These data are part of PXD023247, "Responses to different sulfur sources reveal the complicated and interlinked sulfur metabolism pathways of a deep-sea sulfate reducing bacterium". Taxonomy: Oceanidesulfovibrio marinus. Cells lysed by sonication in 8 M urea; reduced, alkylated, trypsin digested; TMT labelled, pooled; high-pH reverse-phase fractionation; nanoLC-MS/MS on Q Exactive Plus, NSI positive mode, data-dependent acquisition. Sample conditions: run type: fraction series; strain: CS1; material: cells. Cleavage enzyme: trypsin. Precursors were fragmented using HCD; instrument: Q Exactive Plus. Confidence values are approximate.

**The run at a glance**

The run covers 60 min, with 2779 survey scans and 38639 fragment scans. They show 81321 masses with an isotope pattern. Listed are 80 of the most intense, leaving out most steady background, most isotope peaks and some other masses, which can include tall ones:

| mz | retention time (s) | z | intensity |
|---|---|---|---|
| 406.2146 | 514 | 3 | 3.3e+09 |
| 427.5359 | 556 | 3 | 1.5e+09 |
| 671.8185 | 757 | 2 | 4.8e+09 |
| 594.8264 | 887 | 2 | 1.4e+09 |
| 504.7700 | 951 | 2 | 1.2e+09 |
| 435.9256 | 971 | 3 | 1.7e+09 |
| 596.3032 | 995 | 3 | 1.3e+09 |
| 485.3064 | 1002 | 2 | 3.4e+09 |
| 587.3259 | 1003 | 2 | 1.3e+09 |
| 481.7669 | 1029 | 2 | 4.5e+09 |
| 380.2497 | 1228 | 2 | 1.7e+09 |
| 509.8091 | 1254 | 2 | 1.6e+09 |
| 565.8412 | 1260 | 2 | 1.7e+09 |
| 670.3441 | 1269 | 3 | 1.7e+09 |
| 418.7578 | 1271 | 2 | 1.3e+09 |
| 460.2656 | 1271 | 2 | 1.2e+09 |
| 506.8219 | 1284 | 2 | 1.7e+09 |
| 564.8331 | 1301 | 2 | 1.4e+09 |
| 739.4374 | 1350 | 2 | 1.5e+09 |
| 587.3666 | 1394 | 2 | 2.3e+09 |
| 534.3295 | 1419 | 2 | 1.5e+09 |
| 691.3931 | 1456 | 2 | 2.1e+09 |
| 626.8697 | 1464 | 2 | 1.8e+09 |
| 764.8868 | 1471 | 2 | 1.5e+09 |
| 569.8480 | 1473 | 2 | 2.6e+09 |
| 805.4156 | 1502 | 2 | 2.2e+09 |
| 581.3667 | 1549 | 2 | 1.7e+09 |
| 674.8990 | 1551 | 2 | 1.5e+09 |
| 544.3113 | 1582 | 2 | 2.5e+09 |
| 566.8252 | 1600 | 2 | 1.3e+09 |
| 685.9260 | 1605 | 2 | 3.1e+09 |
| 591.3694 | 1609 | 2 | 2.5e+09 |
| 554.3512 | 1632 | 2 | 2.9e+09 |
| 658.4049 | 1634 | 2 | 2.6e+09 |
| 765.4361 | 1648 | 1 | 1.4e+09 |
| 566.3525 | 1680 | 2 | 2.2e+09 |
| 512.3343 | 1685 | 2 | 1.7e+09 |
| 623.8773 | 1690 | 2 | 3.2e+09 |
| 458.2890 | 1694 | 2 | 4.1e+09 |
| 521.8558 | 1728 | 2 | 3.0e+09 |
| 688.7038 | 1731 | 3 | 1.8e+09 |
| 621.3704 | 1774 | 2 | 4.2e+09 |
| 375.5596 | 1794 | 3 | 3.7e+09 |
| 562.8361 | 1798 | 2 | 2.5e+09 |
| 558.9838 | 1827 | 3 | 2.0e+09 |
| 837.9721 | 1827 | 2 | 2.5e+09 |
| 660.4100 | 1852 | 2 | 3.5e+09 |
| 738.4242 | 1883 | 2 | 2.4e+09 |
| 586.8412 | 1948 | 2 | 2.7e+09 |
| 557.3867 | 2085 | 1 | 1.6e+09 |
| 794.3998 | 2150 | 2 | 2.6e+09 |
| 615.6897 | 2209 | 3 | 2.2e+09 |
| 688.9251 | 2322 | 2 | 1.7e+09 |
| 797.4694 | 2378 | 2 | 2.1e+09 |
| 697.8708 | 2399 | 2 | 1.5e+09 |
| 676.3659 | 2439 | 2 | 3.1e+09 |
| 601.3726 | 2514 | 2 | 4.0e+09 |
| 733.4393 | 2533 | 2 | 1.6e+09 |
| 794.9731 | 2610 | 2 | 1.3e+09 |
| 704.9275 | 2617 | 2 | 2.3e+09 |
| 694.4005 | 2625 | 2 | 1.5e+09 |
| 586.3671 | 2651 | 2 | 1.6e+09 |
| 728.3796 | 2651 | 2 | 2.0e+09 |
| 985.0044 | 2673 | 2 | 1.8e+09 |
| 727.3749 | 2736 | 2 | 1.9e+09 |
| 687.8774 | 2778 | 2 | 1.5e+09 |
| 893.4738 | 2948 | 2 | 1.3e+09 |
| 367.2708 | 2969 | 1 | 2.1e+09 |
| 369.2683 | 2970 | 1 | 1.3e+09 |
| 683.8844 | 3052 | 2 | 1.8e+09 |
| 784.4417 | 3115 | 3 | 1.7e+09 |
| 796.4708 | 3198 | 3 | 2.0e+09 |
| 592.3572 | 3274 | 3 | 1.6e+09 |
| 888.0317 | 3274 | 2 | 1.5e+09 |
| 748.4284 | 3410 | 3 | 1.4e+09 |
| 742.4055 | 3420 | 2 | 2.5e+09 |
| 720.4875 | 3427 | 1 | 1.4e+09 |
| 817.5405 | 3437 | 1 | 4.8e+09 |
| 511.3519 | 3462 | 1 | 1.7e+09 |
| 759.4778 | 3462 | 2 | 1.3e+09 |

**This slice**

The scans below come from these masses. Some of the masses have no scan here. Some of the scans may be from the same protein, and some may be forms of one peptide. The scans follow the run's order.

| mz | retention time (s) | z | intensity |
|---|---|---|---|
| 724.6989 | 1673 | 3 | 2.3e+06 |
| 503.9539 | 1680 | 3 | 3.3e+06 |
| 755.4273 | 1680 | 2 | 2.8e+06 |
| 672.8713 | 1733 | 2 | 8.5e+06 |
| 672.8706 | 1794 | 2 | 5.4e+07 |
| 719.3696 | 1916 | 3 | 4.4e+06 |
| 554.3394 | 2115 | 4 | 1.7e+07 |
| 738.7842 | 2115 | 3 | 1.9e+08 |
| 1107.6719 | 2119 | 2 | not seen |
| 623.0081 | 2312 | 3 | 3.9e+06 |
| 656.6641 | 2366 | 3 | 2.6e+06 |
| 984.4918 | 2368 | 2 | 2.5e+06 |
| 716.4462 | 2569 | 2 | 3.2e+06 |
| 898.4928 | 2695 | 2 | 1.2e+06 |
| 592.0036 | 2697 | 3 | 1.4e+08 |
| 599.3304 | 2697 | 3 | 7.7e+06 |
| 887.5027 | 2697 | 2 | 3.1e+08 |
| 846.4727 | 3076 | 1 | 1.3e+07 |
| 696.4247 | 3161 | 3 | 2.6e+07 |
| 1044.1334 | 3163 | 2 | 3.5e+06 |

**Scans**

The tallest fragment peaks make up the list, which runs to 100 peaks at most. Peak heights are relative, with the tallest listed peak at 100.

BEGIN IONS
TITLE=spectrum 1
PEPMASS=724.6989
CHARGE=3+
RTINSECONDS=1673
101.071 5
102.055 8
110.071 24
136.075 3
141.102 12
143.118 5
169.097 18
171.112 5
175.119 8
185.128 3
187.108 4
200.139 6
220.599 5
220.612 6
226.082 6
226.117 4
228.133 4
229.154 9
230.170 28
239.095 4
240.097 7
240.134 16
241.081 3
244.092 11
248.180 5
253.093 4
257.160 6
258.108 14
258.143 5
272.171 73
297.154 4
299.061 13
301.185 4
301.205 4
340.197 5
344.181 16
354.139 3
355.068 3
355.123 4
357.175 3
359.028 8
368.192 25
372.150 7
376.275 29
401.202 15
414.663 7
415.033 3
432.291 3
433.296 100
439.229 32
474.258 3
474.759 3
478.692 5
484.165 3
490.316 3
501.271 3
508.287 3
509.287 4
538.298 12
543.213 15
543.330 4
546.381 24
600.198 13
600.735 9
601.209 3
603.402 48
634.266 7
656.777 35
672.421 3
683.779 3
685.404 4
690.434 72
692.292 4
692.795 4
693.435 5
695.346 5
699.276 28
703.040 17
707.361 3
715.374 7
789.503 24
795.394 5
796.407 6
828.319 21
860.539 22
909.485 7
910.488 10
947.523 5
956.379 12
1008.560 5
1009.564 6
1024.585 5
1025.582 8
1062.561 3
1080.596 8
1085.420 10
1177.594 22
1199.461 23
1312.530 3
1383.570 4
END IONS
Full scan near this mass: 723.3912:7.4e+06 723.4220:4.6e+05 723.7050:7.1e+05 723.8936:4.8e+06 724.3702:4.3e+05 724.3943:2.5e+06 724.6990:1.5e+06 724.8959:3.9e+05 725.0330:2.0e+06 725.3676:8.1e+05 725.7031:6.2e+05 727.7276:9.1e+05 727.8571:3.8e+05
Peak assignments: 101.071 is imm Q, 102.055 is imm E, 110.071 is imm H, 143.118 is internal-AV-CO, 169.097 is internal-VS-H2O, 171.112 is internal-AV, 185.128 is internal-IA, 187.108 is internal-VS, 200.139 is internal-NI-CO, 226.082 is internal-EN-H2O, 228.133 is internal-NI, 230.170 is whole tag, 240.097 is internal-EQ-H2O, 240.134 is internal-AVS-H2O, 244.092 is internal-EN, 253.093 is b2, 258.108 is internal-EQ, 258.143 is internal-AVS, 354.139 is internal-QEN-H2O, 357.175 is internal-VEQ, 372.150 is internal-QEN, 376.275 is y1, 414.663 is b7^2, 433.296 is y2, 478.692 is b8^2, 543.213 is b9^2, 546.381 is y3, 603.402 is y4, 656.777 is b11^2, 672.421 is y5-H2O, 683.779 is b12-NH3^2, 690.434 is y5, 692.292 is b12^2, 692.795 is b12^2 13C, 699.276 is b6, 789.503 is y6, 828.319 is b7, 860.539 is y7, 956.379 is b8, 1085.420 is b9, 1199.461 is b10, 1383.570 is b12
Best candidate: HDM(+15.99)AEVEQENIAVSGLGK(+229.16)
How sure: secure, 99%
Lower-ranked matches: none

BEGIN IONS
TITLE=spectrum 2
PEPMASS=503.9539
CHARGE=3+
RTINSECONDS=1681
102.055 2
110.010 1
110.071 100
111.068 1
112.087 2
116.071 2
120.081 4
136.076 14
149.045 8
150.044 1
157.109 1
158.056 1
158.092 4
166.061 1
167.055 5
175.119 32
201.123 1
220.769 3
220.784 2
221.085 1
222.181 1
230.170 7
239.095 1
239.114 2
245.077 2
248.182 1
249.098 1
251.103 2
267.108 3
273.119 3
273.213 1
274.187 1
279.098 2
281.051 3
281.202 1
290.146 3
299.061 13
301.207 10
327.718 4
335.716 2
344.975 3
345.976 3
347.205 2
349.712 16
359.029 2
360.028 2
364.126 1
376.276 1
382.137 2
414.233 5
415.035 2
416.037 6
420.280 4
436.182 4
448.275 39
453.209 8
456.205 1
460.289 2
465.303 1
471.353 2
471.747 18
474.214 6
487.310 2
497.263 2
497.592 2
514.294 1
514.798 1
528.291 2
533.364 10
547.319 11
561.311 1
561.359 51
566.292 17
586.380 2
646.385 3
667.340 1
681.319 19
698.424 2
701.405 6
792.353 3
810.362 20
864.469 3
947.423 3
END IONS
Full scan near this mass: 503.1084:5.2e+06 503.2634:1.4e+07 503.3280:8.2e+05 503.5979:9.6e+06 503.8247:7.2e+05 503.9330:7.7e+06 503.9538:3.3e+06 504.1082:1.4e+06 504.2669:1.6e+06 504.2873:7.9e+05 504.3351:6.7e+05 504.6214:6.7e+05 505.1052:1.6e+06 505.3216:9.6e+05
Peak assignments: 112.087 is imm R-NH3, 136.076 is imm Y, 157.109 is y1-H2O, 158.092 is y1-NH3, 175.119 is y1, 230.170 is whole tag, 347.205 is y3, 460.289 is y4, 471.353 is b2, 547.319 is y5, 586.380 is b3, 646.385 is y6, 701.405 is b4, 864.469 is b5
Best candidate: K(+229.16)LDDYVSLATR
How sure: probable, 90%
Lower-ranked matches: none

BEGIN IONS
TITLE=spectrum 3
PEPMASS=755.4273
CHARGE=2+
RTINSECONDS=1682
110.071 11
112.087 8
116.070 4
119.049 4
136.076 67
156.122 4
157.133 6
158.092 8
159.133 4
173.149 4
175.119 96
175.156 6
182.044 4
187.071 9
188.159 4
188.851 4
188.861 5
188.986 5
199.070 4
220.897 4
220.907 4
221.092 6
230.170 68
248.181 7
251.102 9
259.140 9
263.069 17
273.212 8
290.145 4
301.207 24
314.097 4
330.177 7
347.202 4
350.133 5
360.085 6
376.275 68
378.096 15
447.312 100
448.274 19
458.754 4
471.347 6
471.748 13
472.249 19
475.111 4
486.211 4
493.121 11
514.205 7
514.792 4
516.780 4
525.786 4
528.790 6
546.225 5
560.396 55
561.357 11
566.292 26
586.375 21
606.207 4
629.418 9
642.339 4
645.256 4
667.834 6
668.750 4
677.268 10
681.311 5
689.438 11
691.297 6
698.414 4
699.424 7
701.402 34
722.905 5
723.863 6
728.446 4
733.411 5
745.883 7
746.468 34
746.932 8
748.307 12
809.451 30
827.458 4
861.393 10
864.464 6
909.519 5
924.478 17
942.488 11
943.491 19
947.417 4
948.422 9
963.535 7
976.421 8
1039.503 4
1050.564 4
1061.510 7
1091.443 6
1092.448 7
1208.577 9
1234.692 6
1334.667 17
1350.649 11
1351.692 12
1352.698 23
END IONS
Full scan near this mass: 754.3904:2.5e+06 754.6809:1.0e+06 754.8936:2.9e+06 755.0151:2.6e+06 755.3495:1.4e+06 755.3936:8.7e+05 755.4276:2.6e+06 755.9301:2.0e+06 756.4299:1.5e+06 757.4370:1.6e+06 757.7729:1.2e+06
The same neutral mass as scan 2, in a different charge state and at about the same time. Shared peaks include that scan's b2, b3, b4, b5, y1 and y3.
Peak assignments: 112.087 is imm R-NH3, 136.076 is imm Y, 158.092 is y1-NH3, 175.119 is y1, 230.170 is whole tag, 259.140 is y2-NH3, 330.177 is y3-NH3, 347.202 is y3, 471.347 is b2, 516.780 is b7-H2O^2, 525.786 is b7^2, 586.375 is b3, 701.402 is b4, 809.451 is y7, 864.464 is b5, 924.478 is y8, 963.535 is b6, 1039.503 is y9, 1050.564 is b7, 1234.692 is b9
Best candidate: K(+229.16)LDDYVSLATR
How sure: favoured, 65%
Lower-ranked matches: (+229.16)-KLDDYVSLATR (outside chance, 30%)
The peaks do not settle the modification site.

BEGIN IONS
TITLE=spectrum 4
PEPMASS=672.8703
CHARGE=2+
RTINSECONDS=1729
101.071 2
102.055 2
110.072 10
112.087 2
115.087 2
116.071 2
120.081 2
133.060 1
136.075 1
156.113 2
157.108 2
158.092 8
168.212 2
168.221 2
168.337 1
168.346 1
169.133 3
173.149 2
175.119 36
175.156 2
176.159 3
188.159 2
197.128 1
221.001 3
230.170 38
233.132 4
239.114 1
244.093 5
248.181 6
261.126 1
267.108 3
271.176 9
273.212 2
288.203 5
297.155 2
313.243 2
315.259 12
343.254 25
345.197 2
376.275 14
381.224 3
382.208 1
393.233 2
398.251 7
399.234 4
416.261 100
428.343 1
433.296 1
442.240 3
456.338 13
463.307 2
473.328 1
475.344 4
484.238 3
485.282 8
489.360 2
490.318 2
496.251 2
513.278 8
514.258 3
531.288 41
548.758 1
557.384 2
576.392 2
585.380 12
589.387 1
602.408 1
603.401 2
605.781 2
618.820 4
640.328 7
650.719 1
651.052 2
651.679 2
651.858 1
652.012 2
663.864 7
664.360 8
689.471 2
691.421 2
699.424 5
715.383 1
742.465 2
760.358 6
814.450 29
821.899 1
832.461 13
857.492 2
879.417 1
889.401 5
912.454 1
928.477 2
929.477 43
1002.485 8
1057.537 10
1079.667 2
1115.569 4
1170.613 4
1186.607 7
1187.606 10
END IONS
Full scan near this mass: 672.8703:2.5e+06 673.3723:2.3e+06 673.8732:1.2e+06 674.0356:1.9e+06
Peak assignments: 101.071 is imm Q, 102.055 is imm E, 112.087 is imm R-NH3, 157.108 is y1-H2O, 158.092 is y1-NH3, 175.119 is y1, 230.170 is whole tag, 244.093 is internal-EN, 271.176 is y2-NH3, 288.203 is y2, 315.259 is a1, 343.254 is b1, 398.251 is y3-H2O, 399.234 is y3-NH3, 416.261 is y3, 428.343 is a2, 456.338 is b2, 513.278 is y4-H2O, 514.258 is y4-NH3, 531.288 is y4, 557.384 is a3, 585.380 is b3, 663.864 is prec-H2O^2, 664.360 is prec-NH3^2, 699.424 is b4, 760.358 is y6, 814.450 is b5, 889.401 is y7, 912.454 is b6-NH3, 929.477 is b6, 1002.485 is y8, 1057.537 is b7, 1170.613 is b8
Best candidate: (+229.16)-LLENDN(+0.98)QLR
How sure: secure, 99%
Lower-ranked matches: none

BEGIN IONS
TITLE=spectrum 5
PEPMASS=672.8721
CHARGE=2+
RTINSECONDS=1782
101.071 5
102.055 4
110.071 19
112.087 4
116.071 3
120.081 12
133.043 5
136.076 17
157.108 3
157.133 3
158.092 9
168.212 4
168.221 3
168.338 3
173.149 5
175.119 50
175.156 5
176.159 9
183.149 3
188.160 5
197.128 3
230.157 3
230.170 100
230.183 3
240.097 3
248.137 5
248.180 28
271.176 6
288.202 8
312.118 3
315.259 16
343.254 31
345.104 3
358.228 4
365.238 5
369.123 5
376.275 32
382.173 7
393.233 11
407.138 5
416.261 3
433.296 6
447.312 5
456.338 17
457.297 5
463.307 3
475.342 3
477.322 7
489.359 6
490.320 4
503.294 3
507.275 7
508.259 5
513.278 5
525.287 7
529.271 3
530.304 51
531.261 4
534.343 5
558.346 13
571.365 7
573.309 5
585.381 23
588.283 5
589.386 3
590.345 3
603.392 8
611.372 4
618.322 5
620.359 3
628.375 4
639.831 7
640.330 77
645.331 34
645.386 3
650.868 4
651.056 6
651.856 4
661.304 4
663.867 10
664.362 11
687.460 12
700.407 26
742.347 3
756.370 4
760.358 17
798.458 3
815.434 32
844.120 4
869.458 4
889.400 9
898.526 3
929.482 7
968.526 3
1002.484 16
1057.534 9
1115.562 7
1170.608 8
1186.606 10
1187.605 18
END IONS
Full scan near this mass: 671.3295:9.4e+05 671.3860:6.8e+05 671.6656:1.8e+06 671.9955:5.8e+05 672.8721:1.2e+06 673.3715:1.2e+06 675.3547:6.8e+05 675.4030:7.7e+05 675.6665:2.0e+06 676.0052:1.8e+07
The same precursor as scan 4. A modification may sit on another residue here, which would move the fragments between the two sites. The peaks in common include that scan's b7, b8, y1, y2, y3, y6, y7 and y8.
Peak assignments: 101.071 is imm Q, 102.055 is imm E, 112.087 is imm R-NH3, 157.108 is y1-H2O, 158.092 is y1-NH3, 175.119 is y1, 230.170 is whole tag, 271.176 is y2-NH3, 288.202 is y2, 315.259 is a1, 343.254 is b1, 345.104 is internal-N(+0.98)DN, 416.261 is y3, 456.338 is b2, 513.278 is y4-NH3, 530.304 is y4, 585.381 is b3, 645.331 is y5, 663.867 is prec-H2O^2, 664.362 is prec-NH3^2, 700.407 is b4, 742.347 is y6-H2O, 760.358 is y6, 815.434 is b5, 889.400 is y7, 929.482 is b6, 1002.484 is y8, 1057.534 is b7, 1170.608 is b8
Best candidate: (+229.16)-LLEN(+0.98)DNQLR
How sure: secure, 99%
Lower-ranked matches: none

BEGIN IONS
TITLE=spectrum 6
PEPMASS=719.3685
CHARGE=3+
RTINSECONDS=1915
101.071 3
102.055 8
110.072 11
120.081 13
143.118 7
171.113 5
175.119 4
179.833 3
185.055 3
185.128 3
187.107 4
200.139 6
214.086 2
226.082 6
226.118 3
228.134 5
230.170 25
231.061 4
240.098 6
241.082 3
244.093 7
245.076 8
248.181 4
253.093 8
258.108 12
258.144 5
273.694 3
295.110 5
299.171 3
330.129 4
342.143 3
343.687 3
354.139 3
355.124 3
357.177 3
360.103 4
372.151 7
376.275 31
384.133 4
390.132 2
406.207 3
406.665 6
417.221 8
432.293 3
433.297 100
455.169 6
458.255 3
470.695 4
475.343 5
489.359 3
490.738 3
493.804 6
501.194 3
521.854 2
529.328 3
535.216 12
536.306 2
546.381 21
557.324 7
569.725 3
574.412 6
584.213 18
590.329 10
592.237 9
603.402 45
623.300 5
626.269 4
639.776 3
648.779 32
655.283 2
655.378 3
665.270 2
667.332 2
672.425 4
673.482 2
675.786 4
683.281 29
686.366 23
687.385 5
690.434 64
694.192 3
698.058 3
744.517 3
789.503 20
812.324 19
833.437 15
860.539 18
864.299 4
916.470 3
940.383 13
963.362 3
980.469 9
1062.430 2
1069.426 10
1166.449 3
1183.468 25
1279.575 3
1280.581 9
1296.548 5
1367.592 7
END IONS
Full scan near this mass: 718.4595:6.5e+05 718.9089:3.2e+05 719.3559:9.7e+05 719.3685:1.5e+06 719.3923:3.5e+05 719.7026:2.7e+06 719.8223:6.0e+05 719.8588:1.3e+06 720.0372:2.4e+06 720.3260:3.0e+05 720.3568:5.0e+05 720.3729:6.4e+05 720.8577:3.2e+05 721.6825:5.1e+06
Compared with scan 1, the neutral mass is about 15.99 Da lighter. The peaks in common include that scan's b2, y1, y2, y3, y4, y5, y6 and y7. Moved by the same mass, divided by the ion's charge: that scan's b6 to 683.281, b7 to 812.324, b7^2 to 406.665, b8 to 940.383, b8^2 to 470.695.
Peak assignments: 101.071 is imm Q, 102.055 is imm E, 110.072 is imm H, 143.118 is internal-AV-CO, 171.113 is internal-AV, 185.128 is internal-IA, 187.107 is internal-VS, 200.139 is internal-NI-CO, 226.082 is internal-EN-H2O, 228.134 is internal-NI, 230.170 is whole tag, 240.098 is internal-EQ-H2O, 244.093 is internal-EN, 253.093 is b2, 258.108 is internal-EQ, 258.144 is internal-AVS, 273.694 is y3^2, 299.171 is internal-NIA, 342.143 is b6^2, 354.139 is internal-QEN-H2O, 357.177 is internal-VEQ, 372.151 is internal-QEN, 376.275 is y1, 384.133 is b3, 406.665 is b7^2, 433.297 is y2, 455.169 is b4, 470.695 is b8^2, 501.194 is internal-EQEN, 535.216 is b9^2, 546.381 is y3, 584.213 is b5, 592.237 is b10^2, 603.402 is y4, 639.776 is b11-H2O^2, 648.779 is b11^2, 655.283 is a6, 665.270 is b6-H2O, 672.425 is y5-H2O, 675.786 is b12-NH3^2, 683.281 is b6, 690.434 is y5, 789.503 is y6, 812.324 is b7, 860.539 is y7, 940.383 is b8, 1069.426 is b9, 1166.449 is b10-NH3, 1183.468 is b10, 1296.548 is b11, 1367.592 is b12
Best candidate: HDMAEVEQENIAVSGLGK(+229.16)
How sure: secure, 99%
Lower-ranked matches: none

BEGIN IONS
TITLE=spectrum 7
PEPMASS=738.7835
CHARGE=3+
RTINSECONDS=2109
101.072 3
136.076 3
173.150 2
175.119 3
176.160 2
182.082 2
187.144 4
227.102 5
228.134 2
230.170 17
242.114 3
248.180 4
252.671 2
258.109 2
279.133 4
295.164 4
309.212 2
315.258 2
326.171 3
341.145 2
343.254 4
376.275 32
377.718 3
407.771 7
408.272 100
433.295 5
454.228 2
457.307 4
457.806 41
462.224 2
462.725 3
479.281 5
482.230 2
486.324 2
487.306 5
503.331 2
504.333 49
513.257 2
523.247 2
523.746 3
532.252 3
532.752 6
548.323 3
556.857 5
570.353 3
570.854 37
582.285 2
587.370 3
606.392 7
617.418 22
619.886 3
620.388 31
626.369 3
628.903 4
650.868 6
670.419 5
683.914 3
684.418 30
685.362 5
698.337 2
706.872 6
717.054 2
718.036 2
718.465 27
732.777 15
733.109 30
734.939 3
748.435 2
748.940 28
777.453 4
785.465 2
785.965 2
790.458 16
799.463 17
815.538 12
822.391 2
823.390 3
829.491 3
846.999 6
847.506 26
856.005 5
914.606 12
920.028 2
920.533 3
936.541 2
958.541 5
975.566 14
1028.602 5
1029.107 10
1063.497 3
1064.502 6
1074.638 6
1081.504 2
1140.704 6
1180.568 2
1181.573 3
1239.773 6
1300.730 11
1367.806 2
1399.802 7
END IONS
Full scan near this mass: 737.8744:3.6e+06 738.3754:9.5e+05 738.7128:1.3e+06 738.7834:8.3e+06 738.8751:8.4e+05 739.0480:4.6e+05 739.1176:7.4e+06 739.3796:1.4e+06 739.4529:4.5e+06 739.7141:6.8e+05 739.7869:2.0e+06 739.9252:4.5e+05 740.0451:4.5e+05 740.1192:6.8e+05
Peak assignments: 101.072 is imm Q, 227.102 is internal-PE, 228.134 is internal-VQ, 230.170 is whole tag, 252.671 is y2^2, 258.109 is internal-QE, 309.212 is y3^2, 315.258 is a1, 326.171 is internal-VPE, 343.254 is b1, 376.275 is y1, 408.272 is b3^2, 454.228 is internal-PEVQ, 457.806 is b4^2, 479.281 is y6-H2O^2, 486.324 is y2-H2O, 487.306 is y2-NH3, 504.333 is y2, 570.854 is b6^2, 617.418 is y3, 620.388 is b7^2, 650.868 is y9^2, 684.418 is b8^2, 718.465 is y4, 732.777 is prec-H2O^3, 733.109 is prec-NH3^3, 748.940 is b9^2, 790.458 is b10-H2O^2, 799.463 is b10^2, 815.538 is b3, 829.491 is y5-H2O, 846.999 is b11-H2O^2, 847.506 is y5, 856.005 is b11^2, 914.606 is b4, 920.028 is b12^2, 920.533 is b12^2 13C, 936.541 is y12^2, 958.541 is y6-NH3, 975.566 is y6, 1074.638 is y7, 1140.704 is b6, 1239.773 is b7, 1300.730 is y9, 1399.802 is y10
Best candidate: (+229.16)-IK(+229.16)DVPEVQETIQK(+229.16)
How sure: secure, 99%
Lower-ranked matches: none

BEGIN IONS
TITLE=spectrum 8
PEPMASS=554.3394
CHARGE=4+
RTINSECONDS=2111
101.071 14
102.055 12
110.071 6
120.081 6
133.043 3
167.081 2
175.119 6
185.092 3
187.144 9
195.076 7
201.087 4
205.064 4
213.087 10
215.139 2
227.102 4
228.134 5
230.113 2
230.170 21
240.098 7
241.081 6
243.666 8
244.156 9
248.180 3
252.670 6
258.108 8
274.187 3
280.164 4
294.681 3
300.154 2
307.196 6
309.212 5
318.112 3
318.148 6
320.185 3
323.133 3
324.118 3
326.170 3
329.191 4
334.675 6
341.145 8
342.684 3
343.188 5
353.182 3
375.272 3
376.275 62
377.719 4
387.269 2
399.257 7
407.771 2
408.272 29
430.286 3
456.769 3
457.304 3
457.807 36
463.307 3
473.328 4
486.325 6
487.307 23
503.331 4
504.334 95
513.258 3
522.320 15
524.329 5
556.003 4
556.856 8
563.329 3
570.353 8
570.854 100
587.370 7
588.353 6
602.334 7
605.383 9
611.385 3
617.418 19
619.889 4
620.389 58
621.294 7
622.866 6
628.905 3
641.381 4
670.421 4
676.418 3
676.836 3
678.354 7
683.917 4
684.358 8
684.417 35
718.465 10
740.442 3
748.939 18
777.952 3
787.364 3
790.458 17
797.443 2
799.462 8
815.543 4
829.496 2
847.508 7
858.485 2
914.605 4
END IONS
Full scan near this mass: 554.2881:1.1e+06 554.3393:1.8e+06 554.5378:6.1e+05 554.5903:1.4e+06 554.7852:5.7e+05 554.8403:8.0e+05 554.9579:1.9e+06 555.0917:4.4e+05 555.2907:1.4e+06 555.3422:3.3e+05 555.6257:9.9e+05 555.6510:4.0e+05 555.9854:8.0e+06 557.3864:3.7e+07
The same neutral mass as scan 7, at another charge and at about the same time. Shared peaks include that scan's b10^2, y1, y2, y2^2, y3, y3^2, y4 and y5.
Peak assignments: 101.071 is imm Q, 102.055 is imm E, 187.144 is internal-TI-CO, 215.139 is internal-TI, 227.102 is internal-PE, 228.134 is internal-VQ, 230.113 is internal-QE-CO, 230.170 is whole tag, 240.098 is internal-QE-H2O, 244.156 is y2-NH3^2, 252.670 is y2^2, 258.108 is internal-QE, 309.212 is y3^2, 326.170 is internal-VPE, 376.275 is y1, 408.272 is b3^2, 457.807 is b4^2, 486.325 is y2-H2O, 487.307 is y2-NH3, 504.334 is y2, 570.854 is b6^2, 611.385 is b7-H2O^2, 617.418 is y3, 620.389 is b7^2, 684.417 is b8^2, 718.465 is y4, 748.939 is b9^2, 790.458 is b10-H2O^2, 799.462 is b10^2, 815.543 is b3, 829.496 is y5-H2O, 847.508 is y5, 914.605 is b4
Best candidate: (+229.16)-IK(+229.16)DVPEVQETIQK(+229.16)
How sure: secure, 99%
Lower-ranked matches: none

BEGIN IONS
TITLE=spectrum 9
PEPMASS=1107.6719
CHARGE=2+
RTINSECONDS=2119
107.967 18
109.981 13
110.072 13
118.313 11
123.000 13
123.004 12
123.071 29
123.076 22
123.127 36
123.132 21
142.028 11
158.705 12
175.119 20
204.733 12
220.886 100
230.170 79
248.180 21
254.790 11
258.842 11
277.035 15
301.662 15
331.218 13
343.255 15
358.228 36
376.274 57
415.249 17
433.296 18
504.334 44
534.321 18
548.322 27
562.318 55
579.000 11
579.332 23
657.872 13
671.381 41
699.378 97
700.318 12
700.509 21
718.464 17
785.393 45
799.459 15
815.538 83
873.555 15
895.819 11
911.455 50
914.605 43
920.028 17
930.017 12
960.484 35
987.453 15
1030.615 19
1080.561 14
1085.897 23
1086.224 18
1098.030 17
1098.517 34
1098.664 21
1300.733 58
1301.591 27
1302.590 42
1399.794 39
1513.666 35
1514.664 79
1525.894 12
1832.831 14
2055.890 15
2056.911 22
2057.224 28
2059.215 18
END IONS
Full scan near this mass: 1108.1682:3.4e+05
Same neutral mass as scan 7, in a different charge state and at about the same time. Shared peaks include that scan's b4, b10^2, b12^2, y1, y2, y4, y9 and y10.
Peak assignments: 230.170 is whole tag, 343.255 is b1, 376.274 is y1, 504.334 is y2, 700.509 is b2, 718.464 is y4, 799.459 is b10^2, 815.538 is b3, 914.605 is b4, 920.028 is b12^2, 1098.664 is prec-H2O^2, 1300.733 is y9, 1399.794 is y10
Best candidate: (+229.16)-IK(+229.16)DVPEVQETIQK(+229.16)
How sure: secure, 99%
Lower-ranked matches: none

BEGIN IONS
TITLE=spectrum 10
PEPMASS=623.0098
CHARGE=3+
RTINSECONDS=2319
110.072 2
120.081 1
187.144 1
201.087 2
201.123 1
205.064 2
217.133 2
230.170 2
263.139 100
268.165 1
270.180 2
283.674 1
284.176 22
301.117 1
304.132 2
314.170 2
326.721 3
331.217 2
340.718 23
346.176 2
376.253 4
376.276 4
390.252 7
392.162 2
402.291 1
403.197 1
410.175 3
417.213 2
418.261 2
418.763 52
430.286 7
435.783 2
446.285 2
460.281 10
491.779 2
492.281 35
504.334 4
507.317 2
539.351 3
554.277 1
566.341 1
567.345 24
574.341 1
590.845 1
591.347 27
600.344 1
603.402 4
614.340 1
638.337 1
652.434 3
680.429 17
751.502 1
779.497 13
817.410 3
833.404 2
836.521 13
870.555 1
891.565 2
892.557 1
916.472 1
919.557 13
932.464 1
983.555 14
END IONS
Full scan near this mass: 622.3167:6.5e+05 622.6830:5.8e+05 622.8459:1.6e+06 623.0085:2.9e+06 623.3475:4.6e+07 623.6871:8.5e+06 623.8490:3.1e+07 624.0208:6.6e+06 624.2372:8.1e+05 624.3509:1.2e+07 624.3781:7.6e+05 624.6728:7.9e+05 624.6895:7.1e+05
Peak assignments: 230.170 is whole tag, 331.217 is a1, 376.276 is y1, 507.317 is y2, 833.404 is b6, 932.464 is b7
Best candidate: (+229.16)-EQM(+15.99)AAGVVTLDMK(+229.16)
How sure: uncertain, 60%
Lower-ranked matches: (+229.16)-EQMAAGVVTLDM(+15.99)K(+229.16) (outside chance, 30%)
The peaks do not settle the modification site.

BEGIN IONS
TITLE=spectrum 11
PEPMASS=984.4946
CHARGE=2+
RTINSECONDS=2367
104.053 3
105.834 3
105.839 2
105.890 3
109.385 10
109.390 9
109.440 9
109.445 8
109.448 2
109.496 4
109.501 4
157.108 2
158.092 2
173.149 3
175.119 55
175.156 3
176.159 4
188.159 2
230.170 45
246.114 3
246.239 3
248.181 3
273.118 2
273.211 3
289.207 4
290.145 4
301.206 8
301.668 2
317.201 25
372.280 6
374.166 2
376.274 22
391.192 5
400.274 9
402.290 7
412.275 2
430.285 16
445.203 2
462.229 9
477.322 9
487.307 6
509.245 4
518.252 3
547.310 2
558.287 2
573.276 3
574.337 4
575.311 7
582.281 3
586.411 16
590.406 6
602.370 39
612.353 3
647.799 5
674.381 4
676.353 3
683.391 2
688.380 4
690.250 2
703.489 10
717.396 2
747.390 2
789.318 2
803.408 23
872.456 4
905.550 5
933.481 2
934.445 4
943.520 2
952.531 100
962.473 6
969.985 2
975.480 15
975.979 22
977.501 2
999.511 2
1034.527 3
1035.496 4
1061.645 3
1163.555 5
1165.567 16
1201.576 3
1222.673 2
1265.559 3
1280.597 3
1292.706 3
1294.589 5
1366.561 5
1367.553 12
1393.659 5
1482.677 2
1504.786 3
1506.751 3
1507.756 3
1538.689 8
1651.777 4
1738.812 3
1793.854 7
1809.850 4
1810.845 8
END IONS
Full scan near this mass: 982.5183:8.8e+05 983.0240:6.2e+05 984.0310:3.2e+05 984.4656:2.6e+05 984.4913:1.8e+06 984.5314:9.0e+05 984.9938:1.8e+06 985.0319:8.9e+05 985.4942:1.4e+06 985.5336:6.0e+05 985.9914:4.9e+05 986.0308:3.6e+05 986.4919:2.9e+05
Peak assignments: 104.053 is imm M, 157.108 is y1-H2O, 158.092 is y1-NH3, 175.119 is y1, 230.170 is whole tag, 273.118 is y2-NH3, 289.207 is a1, 290.145 is y2, 317.201 is b1, 374.166 is y3-NH3, 391.192 is y3, 402.290 is a2, 412.275 is b2-H2O, 430.285 is b2, 445.203 is y4-NH3, 462.229 is y4, 487.307 is b3, 558.287 is y5-NH3, 574.337 is b4, 575.311 is y5, 674.381 is y6, 688.380 is b5, 803.408 is b6, 933.481 is y8, 934.445 is b7, 975.480 is prec-H2O^2, 975.979 is prec-NH3^2, 1034.527 is y9, 1035.496 is b8, 1163.555 is b9, 1165.567 is y10, 1280.597 is y11, 1294.589 is b10, 1393.659 is b11, 1506.751 is b12, 1507.756 is b12 13C, 1538.689 is y14, 1651.777 is y15, 1793.854 is b15
Best candidate: (+229.16)-SIGSNDMTQMVLATDR
How sure: secure, 99%
Lower-ranked matches: none

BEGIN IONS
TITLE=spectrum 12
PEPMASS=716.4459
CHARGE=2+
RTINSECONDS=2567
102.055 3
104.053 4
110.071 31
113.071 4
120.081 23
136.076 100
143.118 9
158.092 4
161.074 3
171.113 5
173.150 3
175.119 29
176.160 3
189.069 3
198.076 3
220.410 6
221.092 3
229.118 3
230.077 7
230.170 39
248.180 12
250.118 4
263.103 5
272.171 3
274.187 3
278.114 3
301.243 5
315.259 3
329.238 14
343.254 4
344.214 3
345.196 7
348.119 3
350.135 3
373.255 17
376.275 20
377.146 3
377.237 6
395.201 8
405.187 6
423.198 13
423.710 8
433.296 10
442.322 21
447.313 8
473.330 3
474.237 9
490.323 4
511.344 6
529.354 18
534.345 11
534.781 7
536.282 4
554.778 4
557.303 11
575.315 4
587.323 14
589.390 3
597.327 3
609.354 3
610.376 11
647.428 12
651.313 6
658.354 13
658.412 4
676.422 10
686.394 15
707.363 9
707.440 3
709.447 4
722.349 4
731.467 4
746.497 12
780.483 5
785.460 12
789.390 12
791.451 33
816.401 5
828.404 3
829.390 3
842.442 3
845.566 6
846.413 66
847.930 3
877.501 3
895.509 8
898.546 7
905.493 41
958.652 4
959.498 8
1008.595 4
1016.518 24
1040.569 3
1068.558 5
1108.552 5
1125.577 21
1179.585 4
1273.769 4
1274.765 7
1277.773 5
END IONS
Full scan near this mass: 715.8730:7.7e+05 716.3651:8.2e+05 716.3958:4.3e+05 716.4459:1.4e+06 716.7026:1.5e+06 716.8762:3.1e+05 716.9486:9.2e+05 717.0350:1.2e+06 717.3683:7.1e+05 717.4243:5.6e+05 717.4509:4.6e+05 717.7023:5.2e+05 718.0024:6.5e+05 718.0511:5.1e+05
Peak assignments: 102.055 is imm E, 230.170 is whole tag, 345.196 is b1, 376.275 is y1, 433.296 is y2, 474.237 is b2, 534.345 is y3, 587.323 is b3, 647.428 is y4, 686.394 is b4, 707.440 is prec-H2O^2, 746.497 is y5, 785.460 is b5, 845.566 is y6, 898.546 is b6, 958.652 is y7
Best candidate: (+229.16)-DELVVLTGK(+229.16)
How sure: probable, 90%
Lower-ranked matches: none

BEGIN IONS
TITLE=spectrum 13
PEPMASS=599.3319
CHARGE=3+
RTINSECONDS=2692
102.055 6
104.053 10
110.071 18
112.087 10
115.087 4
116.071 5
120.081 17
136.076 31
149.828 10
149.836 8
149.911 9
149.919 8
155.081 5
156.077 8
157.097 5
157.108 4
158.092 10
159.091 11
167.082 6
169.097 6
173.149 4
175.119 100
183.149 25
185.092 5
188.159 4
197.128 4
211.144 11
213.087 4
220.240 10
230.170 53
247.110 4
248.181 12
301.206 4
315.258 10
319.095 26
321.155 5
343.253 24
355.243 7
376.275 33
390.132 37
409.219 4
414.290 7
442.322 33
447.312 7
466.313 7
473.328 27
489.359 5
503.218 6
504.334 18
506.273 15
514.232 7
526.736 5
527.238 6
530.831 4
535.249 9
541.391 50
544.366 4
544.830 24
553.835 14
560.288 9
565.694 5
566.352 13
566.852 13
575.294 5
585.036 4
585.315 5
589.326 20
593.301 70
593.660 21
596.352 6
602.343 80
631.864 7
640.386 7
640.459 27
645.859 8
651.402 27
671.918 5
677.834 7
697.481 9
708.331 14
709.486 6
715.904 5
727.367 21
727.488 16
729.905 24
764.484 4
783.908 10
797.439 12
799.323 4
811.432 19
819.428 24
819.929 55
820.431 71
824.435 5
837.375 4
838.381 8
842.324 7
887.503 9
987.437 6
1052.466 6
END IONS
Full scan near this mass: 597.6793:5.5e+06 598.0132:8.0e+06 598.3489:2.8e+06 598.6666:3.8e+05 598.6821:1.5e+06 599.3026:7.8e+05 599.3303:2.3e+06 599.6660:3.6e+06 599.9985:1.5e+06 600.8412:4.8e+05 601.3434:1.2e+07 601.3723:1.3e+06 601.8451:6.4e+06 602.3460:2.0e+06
Peak assignments: 112.087 is imm R-NH3, 136.076 is imm Y, 157.108 is y1-H2O, 158.092 is y1-NH3, 175.119 is y1, 230.170 is whole tag, 315.258 is a1, 321.155 is y2-NH3, 343.253 is b1, 409.219 is y3, 442.322 is b2, 506.273 is y4, 526.736 is y9-NH3^2, 527.238 is y9-NH3^2 13C, 535.249 is y9^2, 541.391 is b3, 575.294 is y5-H2O, 593.301 is y5, 593.660 is prec-NH3^3, 640.459 is b4, 677.834 is y12^2, 708.331 is y6, 709.486 is b5-H2O, 727.367 is y13^2, 727.488 is b5, 842.324 is y7-NH3, 1052.466 is y9-NH3
Best candidate: (+229.16)-LVVVSPIEDSPAYR with a sodium ion in place of a proton (+21.982 Da) (unlocalised)
How sure: probable, 90%
Lower-ranked matches: none

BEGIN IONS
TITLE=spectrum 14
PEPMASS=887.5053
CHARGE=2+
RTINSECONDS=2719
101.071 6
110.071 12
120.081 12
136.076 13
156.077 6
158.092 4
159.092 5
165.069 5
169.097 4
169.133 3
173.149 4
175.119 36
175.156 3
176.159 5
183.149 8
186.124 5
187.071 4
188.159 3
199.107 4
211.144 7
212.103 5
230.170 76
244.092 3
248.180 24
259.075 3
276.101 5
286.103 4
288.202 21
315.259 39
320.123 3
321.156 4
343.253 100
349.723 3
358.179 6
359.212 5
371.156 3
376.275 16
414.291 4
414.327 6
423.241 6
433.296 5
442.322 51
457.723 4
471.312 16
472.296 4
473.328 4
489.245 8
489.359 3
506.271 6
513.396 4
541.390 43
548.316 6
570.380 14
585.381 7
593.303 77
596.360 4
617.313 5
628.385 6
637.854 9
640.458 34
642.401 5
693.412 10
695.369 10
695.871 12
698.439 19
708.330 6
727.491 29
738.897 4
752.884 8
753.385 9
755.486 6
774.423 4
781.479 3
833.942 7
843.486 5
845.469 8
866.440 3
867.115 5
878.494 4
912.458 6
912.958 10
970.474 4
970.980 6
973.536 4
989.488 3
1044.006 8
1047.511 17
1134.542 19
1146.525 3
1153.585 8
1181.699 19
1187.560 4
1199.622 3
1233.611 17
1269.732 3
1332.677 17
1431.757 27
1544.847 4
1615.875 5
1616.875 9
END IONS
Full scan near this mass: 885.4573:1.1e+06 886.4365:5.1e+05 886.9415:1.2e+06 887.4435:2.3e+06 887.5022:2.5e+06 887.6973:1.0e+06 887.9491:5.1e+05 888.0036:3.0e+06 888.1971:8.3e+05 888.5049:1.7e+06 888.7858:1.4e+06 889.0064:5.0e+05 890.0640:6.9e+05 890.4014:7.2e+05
Against scan 13, this peptide measures about 21.98 Da lighter. Shared peaks include that scan's b2, b3, b4, b5, y1, y4, y5 and y6.
Peak assignments: 136.076 is imm Y, 158.092 is y1-NH3, 169.097 is internal-PA, 175.119 is y1, 183.149 is internal-PI-CO, 211.144 is internal-PI, 230.170 is whole tag, 315.259 is a1, 321.156 is y2-NH3, 343.253 is b1, 371.156 is internal-DSPA, 414.327 is a2, 442.322 is b2, 489.245 is y4-NH3, 506.271 is y4, 513.396 is a3, 541.390 is b3, 593.303 is y5, 617.313 is y11^2, 640.458 is b4, 708.330 is y6, 727.491 is b5, 878.494 is prec-H2O^2, 1047.511 is y9, 1134.542 is y10, 1181.699 is b9, 1233.611 is y11, 1332.677 is y12, 1431.757 is y13
Best candidate: (+229.16)-LVVVSPIEDSPAYR
How sure: secure, 99%
Lower-ranked matches: none

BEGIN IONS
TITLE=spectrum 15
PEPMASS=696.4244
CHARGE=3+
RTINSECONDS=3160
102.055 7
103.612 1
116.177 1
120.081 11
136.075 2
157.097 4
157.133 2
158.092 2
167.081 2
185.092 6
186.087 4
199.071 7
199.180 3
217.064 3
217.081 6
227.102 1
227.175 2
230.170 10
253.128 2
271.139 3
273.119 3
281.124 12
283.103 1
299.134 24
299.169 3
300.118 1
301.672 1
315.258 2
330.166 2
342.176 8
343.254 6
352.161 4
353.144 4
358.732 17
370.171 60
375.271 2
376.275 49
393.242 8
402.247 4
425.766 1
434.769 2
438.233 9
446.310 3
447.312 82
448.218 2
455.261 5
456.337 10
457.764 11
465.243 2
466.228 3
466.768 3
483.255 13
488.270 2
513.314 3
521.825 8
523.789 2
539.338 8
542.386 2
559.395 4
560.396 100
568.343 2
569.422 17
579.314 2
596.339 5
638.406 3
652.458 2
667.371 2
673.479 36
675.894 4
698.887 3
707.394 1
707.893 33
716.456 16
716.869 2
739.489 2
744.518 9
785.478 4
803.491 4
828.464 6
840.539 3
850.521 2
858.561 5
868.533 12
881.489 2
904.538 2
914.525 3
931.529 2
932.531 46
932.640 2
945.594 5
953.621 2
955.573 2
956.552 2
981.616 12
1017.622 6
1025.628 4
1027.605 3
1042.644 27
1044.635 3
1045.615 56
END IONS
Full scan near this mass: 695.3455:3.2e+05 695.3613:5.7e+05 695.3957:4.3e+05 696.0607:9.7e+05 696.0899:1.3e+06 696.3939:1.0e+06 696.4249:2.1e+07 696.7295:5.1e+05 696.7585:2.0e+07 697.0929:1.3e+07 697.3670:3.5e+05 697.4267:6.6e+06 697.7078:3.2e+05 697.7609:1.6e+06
Peak assignments: 102.055 is imm E, 157.097 is internal-PS-CO, 158.092 is internal-NA-CO, 167.081 is internal-PS-H2O, 185.092 is internal-PS, 186.087 is internal-NA, 199.071 is internal-SE-H2O, 199.180 is internal-IL-CO, 217.081 is internal-SE, 227.175 is internal-IL, 230.170 is whole tag, 273.119 is internal-SNA, 281.124 is internal-PSN-H2O, 299.134 is internal-PSN, 299.169 is internal-NAI, 315.258 is a1, 330.166 is internal-SEI, 343.254 is b1, 370.171 is internal-PSNA, 376.275 is y1, 447.312 is y2, 456.337 is b2, 483.255 is internal-PSNAI, 513.314 is y8-NH3^2, 521.825 is y8^2, 542.386 is y3-H2O, 560.396 is y3, 569.422 is b3, 596.339 is internal-PSNAIL, 652.458 is b4-CH4SO, 673.479 is y4, 716.456 is b4, 739.489 is b5-CH4SO, 744.518 is y5, 785.478 is b5-H2O, 803.491 is b5, 858.561 is y6, 868.533 is b6-CH4SO, 904.538 is a6, 914.525 is b6-H2O, 932.531 is b6, 945.594 is y7, 981.616 is b7-CH4SO, 1017.622 is a7, 1027.605 is b7-H2O, 1042.644 is y8, 1045.615 is b7
Best candidate: (+229.16)-IILM(+15.99)SEIPSNAILAK(+229.16)
How sure: secure, 99%
Lower-ranked matches: none

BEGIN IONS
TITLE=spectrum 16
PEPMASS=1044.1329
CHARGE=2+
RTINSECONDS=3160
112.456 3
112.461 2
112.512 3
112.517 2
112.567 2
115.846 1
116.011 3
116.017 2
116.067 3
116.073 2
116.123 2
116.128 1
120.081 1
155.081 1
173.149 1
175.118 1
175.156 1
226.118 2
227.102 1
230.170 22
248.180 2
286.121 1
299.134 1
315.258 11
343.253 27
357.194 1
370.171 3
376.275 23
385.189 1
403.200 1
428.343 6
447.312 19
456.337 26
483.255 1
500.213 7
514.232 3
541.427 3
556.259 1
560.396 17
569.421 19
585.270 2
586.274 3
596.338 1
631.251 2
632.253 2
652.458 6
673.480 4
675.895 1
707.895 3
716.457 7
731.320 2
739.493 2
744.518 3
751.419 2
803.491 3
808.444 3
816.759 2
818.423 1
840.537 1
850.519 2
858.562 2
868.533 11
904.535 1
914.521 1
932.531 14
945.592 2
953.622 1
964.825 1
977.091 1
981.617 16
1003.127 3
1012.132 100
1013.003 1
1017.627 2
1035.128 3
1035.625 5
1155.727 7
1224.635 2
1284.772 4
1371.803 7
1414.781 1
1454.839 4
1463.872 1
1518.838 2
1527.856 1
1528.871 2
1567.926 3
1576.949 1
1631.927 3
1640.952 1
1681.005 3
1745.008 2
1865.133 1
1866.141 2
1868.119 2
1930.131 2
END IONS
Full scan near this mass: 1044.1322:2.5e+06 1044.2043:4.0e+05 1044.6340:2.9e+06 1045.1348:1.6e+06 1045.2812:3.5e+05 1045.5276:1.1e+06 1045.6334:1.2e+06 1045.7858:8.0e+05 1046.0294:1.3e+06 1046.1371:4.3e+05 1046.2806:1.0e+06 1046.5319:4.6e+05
Same neutral mass as scan 15, in a different charge state and at about the same time. Shared peaks include that scan's b6, y1, y2, y3, y4, y5, y6 and y7.
Peak assignments: 230.170 is whole tag, 299.134 is internal-PSN, 315.258 is a1, 343.253 is b1, 370.171 is internal-PSNA, 376.275 is y1, 428.343 is a2, 447.312 is y2, 456.337 is b2, 483.255 is internal-PSNAI, 541.427 is a3, 560.396 is y3, 569.421 is b3, 596.338 is internal-PSNAIL, 652.458 is b4-CH4SO, 673.480 is y4, 716.457 is b4, 739.493 is b5-CH4SO, 744.518 is y5, 803.491 is b5, 858.562 is y6, 868.533 is b6-CH4SO, 904.535 is a6, 914.521 is b6-H2O, 932.531 is b6, 945.592 is y7, 981.617 is b7-CH4SO, 1012.132 is prec-CH4SO^2, 1035.128 is prec-H2O^2, 1035.625 is prec-NH3^2, 1155.727 is y9, 1284.772 is y10, 1371.803 is y11, 1414.781 is b11, 1454.839 is y12-CH4SO, 1463.872 is b12-CH4SO, 1518.838 is y12, 1527.856 is b12, 1528.871 is b12 13C, 1567.926 is y13-CH4SO, 1576.949 is b13-CH4SO, 1631.927 is y13, 1640.952 is b13, 1681.005 is y14-CH4SO, 1745.008 is y14
Best candidate: (+229.16)-IILM(+15.99)SEIPSNAILAK(+229.16)
How sure: secure, 99%
Lower-ranked matches: none

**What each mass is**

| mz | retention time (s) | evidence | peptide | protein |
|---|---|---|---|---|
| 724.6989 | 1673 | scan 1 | HDM(+15.99)AEVEQENIAVSGLGK(+229.16) | Phosphoenolpyruvate synthase (A0A6P1ZK04) |
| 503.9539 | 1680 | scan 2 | K(+229.16)LDDYVSLATR | Phosphoenolpyruvate synthase (A0A6P1ZK04) |
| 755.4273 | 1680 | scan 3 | K(+229.16)LDDYVSLATR (site uncertain) | Phosphoenolpyruvate synthase (A0A6P1ZK04) |
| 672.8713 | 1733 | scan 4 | (+229.16)-LLENDN(+0.98)QLR | S41 family peptidase (A0ABX6NFZ7) |
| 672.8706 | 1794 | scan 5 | (+229.16)-LLEN(+0.98)DNQLR | S41 family peptidase (A0ABX6NFZ7) |
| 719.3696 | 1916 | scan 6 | HDMAEVEQENIAVSGLGK(+229.16) | Phosphoenolpyruvate synthase (A0A6P1ZK04) |
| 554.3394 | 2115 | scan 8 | (+229.16)-IK(+229.16)DVPEVQETIQK(+229.16) | Phosphoenolpyruvate synthase (A0A6P1ZK04) |
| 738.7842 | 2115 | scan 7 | (+229.16)-IK(+229.16)DVPEVQETIQK(+229.16) | Phosphoenolpyruvate synthase (A0A6P1ZK04) |
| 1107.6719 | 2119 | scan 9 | (+229.16)-IK(+229.16)DVPEVQETIQK(+229.16) | Phosphoenolpyruvate synthase (A0A6P1ZK04) |
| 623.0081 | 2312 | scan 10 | (+229.16)-EQM(+15.99)AAGVVTLDMK(+229.16) (site uncertain) | Phosphoenolpyruvate synthase (A0A6P1ZK04) |
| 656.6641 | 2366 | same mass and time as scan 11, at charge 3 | (+229.16)-SIGSNDMTQMVLATDR | Phosphoenolpyruvate synthase (A0A6P1ZK04) |
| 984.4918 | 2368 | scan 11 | (+229.16)-SIGSNDMTQMVLATDR | Phosphoenolpyruvate synthase (A0A6P1ZK04) |
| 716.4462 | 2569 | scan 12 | (+229.16)-DELVVLTGK(+229.16) | Phosphoenolpyruvate synthase (A0A6P1ZK04) |
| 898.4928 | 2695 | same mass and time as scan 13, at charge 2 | (+229.16)-LVVVSPIEDSPAYR, carrying a sodium ion in place of a proton (+21.982 Da) at an undetermined site | S41 family peptidase (A0ABX6NFZ7) |
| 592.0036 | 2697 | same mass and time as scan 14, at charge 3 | (+229.16)-LVVVSPIEDSPAYR | S41 family peptidase (A0ABX6NFZ7) |
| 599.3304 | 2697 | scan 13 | (+229.16)-LVVVSPIEDSPAYR, carrying a sodium ion in place of a proton (+21.982 Da) at an undetermined site | S41 family peptidase (A0ABX6NFZ7) |
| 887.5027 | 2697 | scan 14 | (+229.16)-LVVVSPIEDSPAYR | S41 family peptidase (A0ABX6NFZ7) |
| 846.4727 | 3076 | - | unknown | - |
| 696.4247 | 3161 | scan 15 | (+229.16)-IILM(+15.99)SEIPSNAILAK(+229.16) | Phosphoenolpyruvate synthase (A0A6P1ZK04) |
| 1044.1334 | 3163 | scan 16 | (+229.16)-IILM(+15.99)SEIPSNAILAK(+229.16) | Phosphoenolpyruvate synthase (A0A6P1ZK04) |

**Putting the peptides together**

- Scans 1, 2, 3, 6, 7, 8, 9, 10, 11, 12, 15 and 16: 7 peptides of Phosphoenolpyruvate synthase (DQK91_06945, A0A6P1ZK04). These scans cover residues 674-686, 729-739, 762-770, 792-804, 962-976, 986-1001 and 1072-1089 of its 1201 residues.
- Scans 4, 5, 13 and 14: 2 peptides of S41 family peptidase (E8L03_06145, A0ABX6NFZ7). These scans cover residues 104-117 and 395-403 of its 419 residues.